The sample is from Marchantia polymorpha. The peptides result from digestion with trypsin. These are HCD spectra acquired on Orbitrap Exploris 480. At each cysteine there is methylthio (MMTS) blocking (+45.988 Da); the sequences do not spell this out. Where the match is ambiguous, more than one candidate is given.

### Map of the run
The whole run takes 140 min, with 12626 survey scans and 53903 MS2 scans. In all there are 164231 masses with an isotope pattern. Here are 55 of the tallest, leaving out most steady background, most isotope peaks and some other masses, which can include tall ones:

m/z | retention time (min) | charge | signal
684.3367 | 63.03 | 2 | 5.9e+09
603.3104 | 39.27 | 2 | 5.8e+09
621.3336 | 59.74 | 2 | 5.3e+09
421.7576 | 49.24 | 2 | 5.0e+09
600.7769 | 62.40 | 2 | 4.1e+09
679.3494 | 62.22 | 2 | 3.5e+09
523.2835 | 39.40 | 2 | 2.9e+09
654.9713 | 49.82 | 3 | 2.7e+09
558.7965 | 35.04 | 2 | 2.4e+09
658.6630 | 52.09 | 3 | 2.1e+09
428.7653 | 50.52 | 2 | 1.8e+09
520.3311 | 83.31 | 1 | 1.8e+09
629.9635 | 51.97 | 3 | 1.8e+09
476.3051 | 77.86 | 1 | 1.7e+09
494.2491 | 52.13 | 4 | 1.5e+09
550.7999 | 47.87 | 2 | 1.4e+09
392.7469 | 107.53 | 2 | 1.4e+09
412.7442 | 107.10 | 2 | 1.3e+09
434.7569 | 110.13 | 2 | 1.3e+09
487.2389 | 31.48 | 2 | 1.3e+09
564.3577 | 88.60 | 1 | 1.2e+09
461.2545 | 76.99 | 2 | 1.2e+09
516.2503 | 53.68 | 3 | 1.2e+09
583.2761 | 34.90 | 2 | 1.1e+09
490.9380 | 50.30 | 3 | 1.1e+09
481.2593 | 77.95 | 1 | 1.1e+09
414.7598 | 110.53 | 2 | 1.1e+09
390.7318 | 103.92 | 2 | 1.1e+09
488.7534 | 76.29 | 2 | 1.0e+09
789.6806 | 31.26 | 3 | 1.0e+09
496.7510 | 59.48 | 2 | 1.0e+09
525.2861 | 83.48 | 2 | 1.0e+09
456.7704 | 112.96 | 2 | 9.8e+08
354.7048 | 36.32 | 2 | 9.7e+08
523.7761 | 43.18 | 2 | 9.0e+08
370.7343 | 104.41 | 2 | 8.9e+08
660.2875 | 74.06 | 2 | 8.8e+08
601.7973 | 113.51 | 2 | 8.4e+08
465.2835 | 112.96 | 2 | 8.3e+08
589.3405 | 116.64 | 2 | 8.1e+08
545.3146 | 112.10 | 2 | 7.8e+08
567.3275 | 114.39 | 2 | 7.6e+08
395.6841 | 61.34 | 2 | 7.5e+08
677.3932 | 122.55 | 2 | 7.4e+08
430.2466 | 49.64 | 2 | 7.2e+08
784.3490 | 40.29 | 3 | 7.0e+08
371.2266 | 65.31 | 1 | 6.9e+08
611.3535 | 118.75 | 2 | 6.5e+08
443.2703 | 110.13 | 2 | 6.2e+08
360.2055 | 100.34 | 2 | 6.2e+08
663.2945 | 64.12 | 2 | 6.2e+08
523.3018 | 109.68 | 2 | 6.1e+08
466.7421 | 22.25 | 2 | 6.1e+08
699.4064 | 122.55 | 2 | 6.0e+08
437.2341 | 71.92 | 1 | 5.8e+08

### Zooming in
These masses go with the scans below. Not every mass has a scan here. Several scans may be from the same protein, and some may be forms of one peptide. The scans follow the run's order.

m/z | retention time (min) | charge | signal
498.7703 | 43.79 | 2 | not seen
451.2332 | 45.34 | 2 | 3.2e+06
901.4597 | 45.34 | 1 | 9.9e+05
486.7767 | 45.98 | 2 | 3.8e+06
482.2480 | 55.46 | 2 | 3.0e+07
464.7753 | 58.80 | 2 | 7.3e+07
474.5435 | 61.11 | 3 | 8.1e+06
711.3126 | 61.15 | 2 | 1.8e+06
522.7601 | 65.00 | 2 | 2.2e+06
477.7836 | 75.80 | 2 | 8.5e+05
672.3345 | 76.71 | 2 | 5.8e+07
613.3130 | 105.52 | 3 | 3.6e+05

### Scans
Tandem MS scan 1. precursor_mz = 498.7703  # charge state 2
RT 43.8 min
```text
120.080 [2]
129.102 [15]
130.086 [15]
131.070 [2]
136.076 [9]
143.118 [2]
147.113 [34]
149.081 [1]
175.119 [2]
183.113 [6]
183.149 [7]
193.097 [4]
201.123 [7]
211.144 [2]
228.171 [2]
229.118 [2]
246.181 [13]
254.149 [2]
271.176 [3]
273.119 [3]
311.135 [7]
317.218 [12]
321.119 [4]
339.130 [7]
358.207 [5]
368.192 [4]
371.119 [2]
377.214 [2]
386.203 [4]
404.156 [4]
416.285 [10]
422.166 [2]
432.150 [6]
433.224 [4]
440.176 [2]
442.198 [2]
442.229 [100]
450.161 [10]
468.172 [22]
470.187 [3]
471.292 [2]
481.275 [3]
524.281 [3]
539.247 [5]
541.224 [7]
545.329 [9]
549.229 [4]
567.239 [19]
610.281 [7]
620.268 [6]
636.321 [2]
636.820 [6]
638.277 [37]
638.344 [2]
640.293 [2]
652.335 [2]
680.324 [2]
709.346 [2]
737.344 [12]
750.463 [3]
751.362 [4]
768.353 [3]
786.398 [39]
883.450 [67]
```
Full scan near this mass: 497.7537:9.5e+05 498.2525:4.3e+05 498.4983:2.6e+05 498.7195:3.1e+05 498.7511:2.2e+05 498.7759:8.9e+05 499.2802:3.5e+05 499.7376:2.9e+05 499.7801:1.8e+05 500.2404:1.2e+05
Ranked matches:
- LPDGS(-h2o)EVAVK	55%
- LPD(-h2o)GSEVAVK	30%
The fragments leave the site open.
Source protein: non-specific serine/threonine protein kinase (Mp_4g18390, A0AAF6BB89)
Peak annotations for the leading candidate:
  129.102 y1-H2O
  130.086 y1-NH3
  147.113 y1
  183.149 a2
  201.123 internal EV-CO
  211.144 b2
  228.171 y2-H2O
  229.118 internal EV
  246.181 y2
  317.218 y3
  339.130 internal PDGS(-h2o)
  371.119 internal DGS(-h2o)E
  416.285 y4
  433.224 y9-H2O++
  442.229 y9++
  468.172 internal PDGS(-h2o)E
  545.329 y5
  567.239 internal PDGS(-h2o)EV
  680.324 b7
  751.362 b8
  786.398 y8
  883.450 y9

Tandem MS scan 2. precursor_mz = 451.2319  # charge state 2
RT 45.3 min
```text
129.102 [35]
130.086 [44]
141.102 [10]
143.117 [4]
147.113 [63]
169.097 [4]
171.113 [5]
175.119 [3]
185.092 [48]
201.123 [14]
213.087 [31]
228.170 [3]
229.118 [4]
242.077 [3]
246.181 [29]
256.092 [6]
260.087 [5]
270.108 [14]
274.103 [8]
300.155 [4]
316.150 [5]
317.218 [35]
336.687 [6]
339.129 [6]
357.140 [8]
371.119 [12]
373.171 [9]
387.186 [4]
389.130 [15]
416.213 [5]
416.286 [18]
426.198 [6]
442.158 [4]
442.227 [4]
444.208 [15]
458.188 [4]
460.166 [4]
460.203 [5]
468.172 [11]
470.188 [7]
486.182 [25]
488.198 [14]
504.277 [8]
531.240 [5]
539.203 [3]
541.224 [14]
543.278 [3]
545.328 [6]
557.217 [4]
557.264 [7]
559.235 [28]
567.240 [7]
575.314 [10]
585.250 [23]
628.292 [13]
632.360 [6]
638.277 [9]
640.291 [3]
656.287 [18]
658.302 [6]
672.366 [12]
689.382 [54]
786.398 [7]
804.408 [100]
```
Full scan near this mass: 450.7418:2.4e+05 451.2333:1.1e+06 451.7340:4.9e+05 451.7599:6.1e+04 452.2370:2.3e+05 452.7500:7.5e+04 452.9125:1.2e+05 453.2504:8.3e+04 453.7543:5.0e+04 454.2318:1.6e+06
Ranked matches:
- PDGSEVAVK	99%
Source protein: non-specific serine/threonine protein kinase (Mp_4g18390, A0AAF6BB89)
Peak annotations:
  129.102 y1-H2O
  130.086 y1-NH3
  143.117 internal VA-CO
  147.113 y1
  171.113 internal VA
  185.092 a2
  201.123 internal EV-CO
  213.087 b2
  228.170 y2-H2O
  229.118 internal EV
  242.077 internal DGS-H2O
  246.181 y2
  256.092 internal GSE-H2O
  260.087 internal DGS
  270.108 b3
  274.103 internal GSE
  300.155 internal EVA
  316.150 internal SEV
  317.218 y3
  339.129 b4-H2O
  357.140 b4
  373.171 internal GSEV
  387.186 internal SEVA
  389.130 internal DGSE
  416.286 y4
  442.227 parent-H2O++
  458.188 a5
  468.172 b5-H2O
  486.182 b5
  545.328 y5
  567.240 b6-H2O
  585.250 b6
  628.292 a7
  632.360 y6
  638.277 b7-H2O
  656.287 b7
  689.382 y7
  786.398 y8-H2O
  804.408 y8

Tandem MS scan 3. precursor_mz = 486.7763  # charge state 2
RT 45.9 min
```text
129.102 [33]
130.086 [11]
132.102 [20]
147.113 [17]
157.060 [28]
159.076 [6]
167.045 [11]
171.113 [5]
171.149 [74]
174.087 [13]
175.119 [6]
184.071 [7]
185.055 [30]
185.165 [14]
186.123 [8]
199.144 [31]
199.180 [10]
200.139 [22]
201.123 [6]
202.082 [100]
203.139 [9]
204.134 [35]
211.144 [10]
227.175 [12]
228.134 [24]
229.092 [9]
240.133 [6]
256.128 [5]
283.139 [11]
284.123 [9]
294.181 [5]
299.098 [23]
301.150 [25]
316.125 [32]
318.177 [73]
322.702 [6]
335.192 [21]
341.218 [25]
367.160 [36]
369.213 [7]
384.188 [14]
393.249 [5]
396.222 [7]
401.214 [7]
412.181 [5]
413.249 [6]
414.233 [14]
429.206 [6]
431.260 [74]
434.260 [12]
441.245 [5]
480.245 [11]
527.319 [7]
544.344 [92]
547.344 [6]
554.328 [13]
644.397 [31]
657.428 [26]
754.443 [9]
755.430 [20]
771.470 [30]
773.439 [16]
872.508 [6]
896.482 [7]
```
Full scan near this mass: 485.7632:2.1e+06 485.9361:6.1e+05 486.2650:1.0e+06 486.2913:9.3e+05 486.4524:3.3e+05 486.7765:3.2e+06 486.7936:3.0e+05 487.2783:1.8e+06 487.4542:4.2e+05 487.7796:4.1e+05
Ranked matches:
- SNNILLNGK	99%
Source protein: non-specific serine/threonine protein kinase (Mp_4g18390, A0AAF6BB89)
Peak annotations:
  129.102 y1-H2O
  130.086 y1-NH3
  147.113 y1
  174.087 a2
  184.071 b2-H2O
  185.055 b2-NH3
  186.123 y2-H2O
  199.180 internal IL-CO
  200.139 internal NI-CO
  202.082 b2
  204.134 y2
  227.175 internal IL
  228.134 internal NI
  229.092 internal NN
  299.098 b3-NH3
  301.150 y3-NH3
  316.125 b3
  318.177 y3
  341.218 internal NIL
  401.214 a4
  412.181 b4-NH3
  413.249 y4-H2O
  414.233 y4-NH3
  429.206 b4
  431.260 y4
  527.319 y5-NH3
  544.344 y5
  657.428 y6
  754.443 y7-NH3
  771.470 y7

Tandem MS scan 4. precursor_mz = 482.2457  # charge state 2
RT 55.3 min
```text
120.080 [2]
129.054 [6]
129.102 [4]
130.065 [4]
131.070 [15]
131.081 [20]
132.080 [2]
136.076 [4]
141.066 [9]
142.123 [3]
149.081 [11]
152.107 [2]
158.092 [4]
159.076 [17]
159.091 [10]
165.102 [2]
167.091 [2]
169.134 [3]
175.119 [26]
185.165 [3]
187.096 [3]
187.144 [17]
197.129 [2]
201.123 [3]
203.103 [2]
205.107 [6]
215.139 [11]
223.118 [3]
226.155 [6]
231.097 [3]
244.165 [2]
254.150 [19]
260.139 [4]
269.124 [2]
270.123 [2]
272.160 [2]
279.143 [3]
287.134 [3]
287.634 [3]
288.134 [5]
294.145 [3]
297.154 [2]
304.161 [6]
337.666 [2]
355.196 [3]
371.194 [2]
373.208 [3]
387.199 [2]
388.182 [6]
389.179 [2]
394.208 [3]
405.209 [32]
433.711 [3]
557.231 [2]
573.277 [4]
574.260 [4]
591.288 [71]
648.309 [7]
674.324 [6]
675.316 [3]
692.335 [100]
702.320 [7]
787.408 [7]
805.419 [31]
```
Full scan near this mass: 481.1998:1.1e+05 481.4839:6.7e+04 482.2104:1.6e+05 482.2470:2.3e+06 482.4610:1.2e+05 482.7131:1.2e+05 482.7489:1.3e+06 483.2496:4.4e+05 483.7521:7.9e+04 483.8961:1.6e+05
Ranked matches:
- GTLTWTER	99%
Source protein: non-specific serine/threonine protein kinase (Mp_4g18390, A0AAF6BB89)
Peak annotations:
  131.081 a2
  141.066 b2-H2O
  158.092 y1-NH3
  159.076 b2
  159.091 W immonium
  175.119 y1
  187.144 internal TL-CO
  197.129 internal TL-H2O
  203.103 internal TE-CO
  215.139 internal TL
  231.097 internal TE
  244.165 a3
  254.150 b3-H2O
  260.139 internal TW-CO
  270.123 internal TW-H2O
  272.160 b3
  287.134 y2-NH3
  287.634 y4-NH3++
  288.134 internal TW
  304.161 y2
  337.666 y5-H2O++
  355.196 b4-H2O
  373.208 b4
  387.199 y3-H2O
  388.182 y3-NH3
  389.179 internal TWT
  394.208 y6-H2O++
  405.209 y3
  573.277 y4-H2O
  574.260 y4-NH3
  591.288 y4
  674.324 y5-H2O
  692.335 y5
  787.408 y6-H2O
  805.419 y6

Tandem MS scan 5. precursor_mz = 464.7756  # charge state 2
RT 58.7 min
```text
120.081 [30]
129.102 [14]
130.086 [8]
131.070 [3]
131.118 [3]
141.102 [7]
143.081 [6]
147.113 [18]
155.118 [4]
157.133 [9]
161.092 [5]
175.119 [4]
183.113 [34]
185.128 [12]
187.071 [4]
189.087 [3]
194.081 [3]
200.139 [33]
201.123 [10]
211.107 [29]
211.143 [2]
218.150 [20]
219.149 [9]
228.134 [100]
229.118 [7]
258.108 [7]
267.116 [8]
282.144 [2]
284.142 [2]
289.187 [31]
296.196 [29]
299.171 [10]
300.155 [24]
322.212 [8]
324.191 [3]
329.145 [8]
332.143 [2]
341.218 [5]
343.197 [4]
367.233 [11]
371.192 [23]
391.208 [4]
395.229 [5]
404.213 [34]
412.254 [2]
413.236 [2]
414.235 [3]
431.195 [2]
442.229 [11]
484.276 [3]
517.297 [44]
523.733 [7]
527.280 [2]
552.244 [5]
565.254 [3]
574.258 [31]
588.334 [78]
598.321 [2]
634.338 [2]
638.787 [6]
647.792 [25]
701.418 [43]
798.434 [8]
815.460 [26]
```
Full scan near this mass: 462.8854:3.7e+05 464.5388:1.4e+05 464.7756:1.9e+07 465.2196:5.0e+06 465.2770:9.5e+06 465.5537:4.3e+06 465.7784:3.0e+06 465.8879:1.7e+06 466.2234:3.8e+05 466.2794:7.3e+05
Ranked matches:
- LNIAIDAAK	90%
- LNIALDAAK	10%
Mass alone cannot separate the I and L versions.
Source protein: non-specific serine/threonine protein kinase (Mp_4g18390, A0AAF6BB89)
Peak annotations for the leading candidate:
  129.102 y1-H2O
  130.086 y1-NH3
  143.081 internal AA
  147.113 y1
  157.133 internal IA-CO
  185.128 internal IA
  187.071 internal DA
  200.139 a2
  201.123 y2-NH3
  211.107 b2-NH3
  218.150 y2
  228.134 b2
  229.118 internal ID
  258.108 internal DAA
  289.187 y3
  299.171 internal NIA
  300.155 internal AID
  324.191 b3-NH3
  341.218 b3
  371.192 internal AIDA
  395.229 b4-NH3
  404.213 y4
  412.254 b4
  413.236 internal IAID
  517.297 y5
  588.334 y6
  701.418 y7
  798.434 y8-NH3
  815.460 y8

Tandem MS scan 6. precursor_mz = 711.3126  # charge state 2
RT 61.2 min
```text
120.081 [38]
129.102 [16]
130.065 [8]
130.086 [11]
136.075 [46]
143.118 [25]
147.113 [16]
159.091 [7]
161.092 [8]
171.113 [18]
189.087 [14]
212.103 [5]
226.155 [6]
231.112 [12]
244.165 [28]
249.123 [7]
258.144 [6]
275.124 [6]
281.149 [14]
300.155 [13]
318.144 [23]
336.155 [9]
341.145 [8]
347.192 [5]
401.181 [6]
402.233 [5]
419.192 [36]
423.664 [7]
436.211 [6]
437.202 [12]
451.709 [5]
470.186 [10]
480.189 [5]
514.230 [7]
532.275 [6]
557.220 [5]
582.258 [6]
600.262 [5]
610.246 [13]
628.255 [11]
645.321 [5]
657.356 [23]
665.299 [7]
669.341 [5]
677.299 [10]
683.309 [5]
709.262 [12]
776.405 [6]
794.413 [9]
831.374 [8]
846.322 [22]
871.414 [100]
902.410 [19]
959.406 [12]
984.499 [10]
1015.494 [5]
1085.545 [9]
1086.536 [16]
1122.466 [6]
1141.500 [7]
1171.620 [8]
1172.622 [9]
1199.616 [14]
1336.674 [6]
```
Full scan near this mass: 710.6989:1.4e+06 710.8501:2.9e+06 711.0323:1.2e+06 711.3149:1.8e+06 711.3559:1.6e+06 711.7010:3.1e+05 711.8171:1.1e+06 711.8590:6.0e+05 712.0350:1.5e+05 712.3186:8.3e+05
Ranked matches:
- GLEYLHNDCSPK	99%
Source protein: non-specific serine/threonine protein kinase (Mp_4g18390, A0AAF6BB89)
Peak annotations:
  129.102 y1-H2O
  130.086 y1-NH3
  136.075 Y immonium
  143.118 a2
  147.113 y1
  171.113 b2
  226.155 y2-H2O
  244.165 y2
  300.155 b3
  423.664 y7++
  480.189 y4
  709.262 y6
  846.322 y7
  959.406 y8
  1122.466 y9
Probably mixed in: RDQNYPGAIAIHHPNVAEK/3 at m/z 710.70, with y3 347.192, y6 657.356, b5 677.299, y7 794.413, b7 831.374, b8 902.410, b9 1015.494, b10 1086.536, b11 1199.616, b12 1336.674

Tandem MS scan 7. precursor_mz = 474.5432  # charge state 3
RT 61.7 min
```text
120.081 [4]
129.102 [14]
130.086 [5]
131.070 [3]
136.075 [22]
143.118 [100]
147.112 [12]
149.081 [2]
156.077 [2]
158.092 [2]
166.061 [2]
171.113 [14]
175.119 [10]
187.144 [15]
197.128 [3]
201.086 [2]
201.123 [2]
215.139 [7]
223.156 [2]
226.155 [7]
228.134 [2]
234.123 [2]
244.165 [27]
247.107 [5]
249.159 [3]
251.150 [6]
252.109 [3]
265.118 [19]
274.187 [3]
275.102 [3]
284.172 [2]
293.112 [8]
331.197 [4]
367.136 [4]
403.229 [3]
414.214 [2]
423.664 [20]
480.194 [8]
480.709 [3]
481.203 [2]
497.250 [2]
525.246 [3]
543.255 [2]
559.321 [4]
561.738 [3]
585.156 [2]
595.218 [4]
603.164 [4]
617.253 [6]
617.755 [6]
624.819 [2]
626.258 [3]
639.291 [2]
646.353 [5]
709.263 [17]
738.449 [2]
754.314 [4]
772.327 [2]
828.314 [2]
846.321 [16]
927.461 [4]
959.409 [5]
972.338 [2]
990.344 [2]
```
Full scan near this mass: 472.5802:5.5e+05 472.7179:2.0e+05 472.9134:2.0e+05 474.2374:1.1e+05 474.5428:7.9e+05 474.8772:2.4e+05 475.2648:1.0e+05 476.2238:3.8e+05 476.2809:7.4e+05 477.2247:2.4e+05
The same neutral mass as scan 6, at another charge. The peaks in common include that scan's b2, y1, y2, y4, y6, y7, y7++ and y8.
Ranked matches:
- GLEYLHNDCSPK	99%
Source protein: non-specific serine/threonine protein kinase (Mp_4g18390, A0AAF6BB89)
Peak annotations:
  129.102 y1-H2O
  130.086 y1-NH3
  136.075 Y immonium
  143.118 a2
  147.112 y1
  171.113 b2
  223.156 internal LH-CO
  226.155 y2-H2O
  244.165 y2
  251.150 internal LH
  252.109 internal HN
  265.118 internal EY-CO
  275.102 internal EY-H2O
  293.112 internal EY
  331.197 y3
  367.136 internal HND
  414.214 internal YLH
  423.664 y7++
  480.194 y4
  543.255 internal EYLH
  561.738 y9++
  595.218 y5
  617.253 y10-H2O++
  617.755 y10-H2O++ M+1
  626.258 y10++
  709.263 y6
  828.314 y7-H2O
  846.321 y7
  959.409 y8

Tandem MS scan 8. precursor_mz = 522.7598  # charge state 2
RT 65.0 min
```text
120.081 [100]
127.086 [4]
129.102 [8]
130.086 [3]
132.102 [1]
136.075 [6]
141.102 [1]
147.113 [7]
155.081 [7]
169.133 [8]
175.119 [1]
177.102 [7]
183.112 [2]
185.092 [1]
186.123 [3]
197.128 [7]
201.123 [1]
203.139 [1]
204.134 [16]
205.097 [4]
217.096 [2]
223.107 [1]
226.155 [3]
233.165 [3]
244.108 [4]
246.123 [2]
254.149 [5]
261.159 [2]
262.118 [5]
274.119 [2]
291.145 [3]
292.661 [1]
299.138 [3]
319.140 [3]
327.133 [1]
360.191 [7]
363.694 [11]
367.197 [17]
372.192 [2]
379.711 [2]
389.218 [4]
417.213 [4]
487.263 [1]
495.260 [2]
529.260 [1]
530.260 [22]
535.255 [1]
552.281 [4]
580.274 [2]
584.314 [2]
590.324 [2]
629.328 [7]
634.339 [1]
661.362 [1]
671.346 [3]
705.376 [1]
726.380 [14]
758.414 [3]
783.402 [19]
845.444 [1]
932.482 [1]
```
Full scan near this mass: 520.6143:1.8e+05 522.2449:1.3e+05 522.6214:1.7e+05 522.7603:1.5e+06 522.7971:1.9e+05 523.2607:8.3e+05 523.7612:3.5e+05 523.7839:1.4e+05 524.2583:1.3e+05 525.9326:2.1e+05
Ranked matches:
- GGFGPVYYGK	99%
Source protein: non-specific serine/threonine protein kinase (Mp_4g18390, A0AAF6BB89)
Peak annotations:
  120.081 F immonium
  127.086 internal GP-CO
  129.102 y1-H2O
  130.086 y1-NH3
  136.075 Y immonium
  147.113 y1
  155.081 internal GP
  169.133 internal PV-CO
  177.102 internal GF-CO
  186.123 y2-H2O
  197.128 internal PV
  204.134 y2
  205.097 internal GF
  244.108 b3-H2O
  254.149 internal GPV
  262.118 b3
  291.145 a4
  299.138 internal YY-CO
  319.140 b4
  327.133 internal YY
  360.191 internal PVY
  363.694 y6++
  367.197 y3
  417.213 internal GPVY
  530.260 y4
  580.274 internal PVYYG
  629.328 y5
  726.380 y6
  783.402 y7

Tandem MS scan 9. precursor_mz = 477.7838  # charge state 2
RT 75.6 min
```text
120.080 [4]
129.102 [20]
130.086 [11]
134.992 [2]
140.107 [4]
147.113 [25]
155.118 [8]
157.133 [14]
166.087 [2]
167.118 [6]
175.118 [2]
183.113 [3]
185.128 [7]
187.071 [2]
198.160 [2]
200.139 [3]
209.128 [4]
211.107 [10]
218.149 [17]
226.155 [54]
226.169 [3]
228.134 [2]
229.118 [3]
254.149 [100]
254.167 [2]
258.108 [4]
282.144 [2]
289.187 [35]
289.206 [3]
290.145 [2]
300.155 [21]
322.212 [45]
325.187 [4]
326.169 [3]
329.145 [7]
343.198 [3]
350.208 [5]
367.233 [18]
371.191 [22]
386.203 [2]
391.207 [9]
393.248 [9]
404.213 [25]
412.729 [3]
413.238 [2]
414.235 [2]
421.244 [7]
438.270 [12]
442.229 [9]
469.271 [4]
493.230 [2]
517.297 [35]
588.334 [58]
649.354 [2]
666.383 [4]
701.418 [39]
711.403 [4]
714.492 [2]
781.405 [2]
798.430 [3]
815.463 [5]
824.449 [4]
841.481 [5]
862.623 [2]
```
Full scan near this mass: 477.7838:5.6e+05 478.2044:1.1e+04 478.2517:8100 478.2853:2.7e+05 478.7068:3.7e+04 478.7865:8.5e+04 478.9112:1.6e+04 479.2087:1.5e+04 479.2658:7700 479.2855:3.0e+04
Compared with scan 5, the neutral mass is about 26.02 Da heavier. Recurring here: that scan's y1, y2, y3, y4, y5, y6, y7 and y8. Moved by the same mass: scan 5's b2 to 254.149, b3 to 367.233, b4 to 438.270.
Ranked matches:
- (+26)-LNIAIDAAK	85%
Source protein: non-specific serine/threonine protein kinase (Mp_4g18390, A0AAF6BB89)
Peak annotations:
  129.102 y1-H2O
  130.086 y1-NH3
  140.107 b1
  147.113 y1
  157.133 internal IA-CO
  185.128 internal IA
  187.071 internal DA
  200.139 y2-H2O
  218.149 y2
  226.155 a2
  228.134 internal NI
  229.118 internal ID
  254.149 b2
  258.108 internal DAA
  289.187 y3
  300.155 internal AID
  350.208 b3-NH3
  367.233 b3
  371.191 internal AIDA
  386.203 y4-H2O
  404.213 y4
  413.238 internal IAID
  421.244 b4-NH3
  438.270 b4
  469.271 parent-NH3++
  517.297 y5
  588.334 y6
  649.354 b6-NH3
  666.383 b6
  701.418 y7
  798.430 y8-NH3
  815.463 y8

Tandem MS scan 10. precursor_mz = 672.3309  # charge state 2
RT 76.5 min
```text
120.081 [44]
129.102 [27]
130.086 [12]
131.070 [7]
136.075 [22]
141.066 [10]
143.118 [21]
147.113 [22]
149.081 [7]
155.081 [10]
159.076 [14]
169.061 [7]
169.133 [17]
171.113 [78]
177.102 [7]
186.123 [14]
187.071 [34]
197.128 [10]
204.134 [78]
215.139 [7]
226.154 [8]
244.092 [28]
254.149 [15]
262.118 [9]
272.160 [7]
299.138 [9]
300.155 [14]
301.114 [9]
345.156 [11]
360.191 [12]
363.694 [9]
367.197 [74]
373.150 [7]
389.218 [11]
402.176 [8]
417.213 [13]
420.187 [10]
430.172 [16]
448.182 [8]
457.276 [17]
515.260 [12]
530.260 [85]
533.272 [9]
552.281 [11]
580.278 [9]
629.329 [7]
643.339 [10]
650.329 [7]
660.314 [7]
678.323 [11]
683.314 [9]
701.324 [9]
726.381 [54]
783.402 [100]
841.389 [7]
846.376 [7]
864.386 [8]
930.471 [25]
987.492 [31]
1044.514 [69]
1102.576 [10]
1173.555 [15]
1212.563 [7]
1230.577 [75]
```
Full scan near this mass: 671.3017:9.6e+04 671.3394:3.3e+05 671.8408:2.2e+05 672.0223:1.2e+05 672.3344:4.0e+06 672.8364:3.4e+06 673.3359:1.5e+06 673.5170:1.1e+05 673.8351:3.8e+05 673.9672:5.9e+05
Compared with scan 8, this peptide measures about 299.14 Da heavier. Recurring here: that scan's y1, y2, y3, y4, y5, y6, y6++ and y7.
Ranked matches:
- IGEGGFGPVYYGK	99%
Source protein: non-specific serine/threonine protein kinase (Mp_4g18390, A0AAF6BB89)
Peak annotations:
  120.081 F immonium
  129.102 y1-H2O
  130.086 y1-NH3
  136.075 Y immonium
  143.118 a2
  147.113 y1
  155.081 internal GP
  159.076 internal GE-CO
  169.061 internal GE-H2O
  169.133 internal PV-CO
  171.113 b2
  186.123 y2-H2O
  187.071 internal GE
  197.128 internal PV
  204.134 y2
  244.092 internal GEG
  254.149 internal GPV
  262.118 internal GGF
  272.160 a3
  300.155 b3
  301.114 internal GEGG
  360.191 internal PVY
  363.694 y6++
  367.197 y3
  417.213 internal GPVY
  530.260 y4
  580.278 internal PVYYG
  629.329 y5
  726.381 y6
  783.402 y7
  930.471 y8
  987.492 y9
  1044.514 y10
  1173.555 y11
  1212.563 y12-H2O
  1230.577 y12

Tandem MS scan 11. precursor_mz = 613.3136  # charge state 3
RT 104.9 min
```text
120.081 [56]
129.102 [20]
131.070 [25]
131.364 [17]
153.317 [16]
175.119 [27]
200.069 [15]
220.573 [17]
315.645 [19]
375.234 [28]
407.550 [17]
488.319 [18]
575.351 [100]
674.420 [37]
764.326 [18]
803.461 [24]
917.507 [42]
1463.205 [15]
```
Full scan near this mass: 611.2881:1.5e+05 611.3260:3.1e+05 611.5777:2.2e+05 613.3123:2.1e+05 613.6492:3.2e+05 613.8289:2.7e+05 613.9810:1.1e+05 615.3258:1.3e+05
Ranked matches:
- SGQGTTEFINEVSLLSR	90%
Source protein: non-specific serine/threonine protein kinase (Mp_4g18390, A0AAF6BB89)
Peak annotations:
  120.081 F immonium
  175.119 y1
  375.234 y3
  488.319 y4
  575.351 y5
  674.420 y6
  803.461 y7
  917.507 y8

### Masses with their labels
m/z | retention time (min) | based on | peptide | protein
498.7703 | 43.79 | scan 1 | LPDGS(-h2o)EVAVK (site uncertain) | non-specific serine/threonine protein kinase (A0AAF6BB89)
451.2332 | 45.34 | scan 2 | PDGSEVAVK | non-specific serine/threonine protein kinase (A0AAF6BB89)
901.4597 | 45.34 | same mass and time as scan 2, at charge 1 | PDGSEVAVK | non-specific serine/threonine protein kinase (A0AAF6BB89)
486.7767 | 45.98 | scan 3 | SNNILLNGK | non-specific serine/threonine protein kinase (A0AAF6BB89)
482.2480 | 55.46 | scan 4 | GTLTWTER | non-specific serine/threonine protein kinase (A0AAF6BB89)
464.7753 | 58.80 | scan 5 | LNIAIDAAK | non-specific serine/threonine protein kinase (A0AAF6BB89)
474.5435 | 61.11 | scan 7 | GLEYLHNDCSPK | non-specific serine/threonine protein kinase (A0AAF6BB89)
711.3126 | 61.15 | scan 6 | GLEYLHNDCSPK | non-specific serine/threonine protein kinase (A0AAF6BB89)
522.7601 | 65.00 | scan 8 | GGFGPVYYGK | non-specific serine/threonine protein kinase (A0AAF6BB89)
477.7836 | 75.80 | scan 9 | (+26)-LNIAIDAAK | non-specific serine/threonine protein kinase (A0AAF6BB89)
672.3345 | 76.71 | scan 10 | IGEGGFGPVYYGK | non-specific serine/threonine protein kinase (A0AAF6BB89)
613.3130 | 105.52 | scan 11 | SGQGTTEFINEVSLLSR | non-specific serine/threonine protein kinase (A0AAF6BB89)

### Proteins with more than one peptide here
- Scans 1, 2, 3, 4, 5, 6, 7, 8, 9, 10 and 11: 9 peptides of non-specific serine/threonine protein kinase (Mp_4g18390, A0AAF6BB89). These scans cover residues 631-653, 659-675, 717-745 and 753-761 of its 983 residues.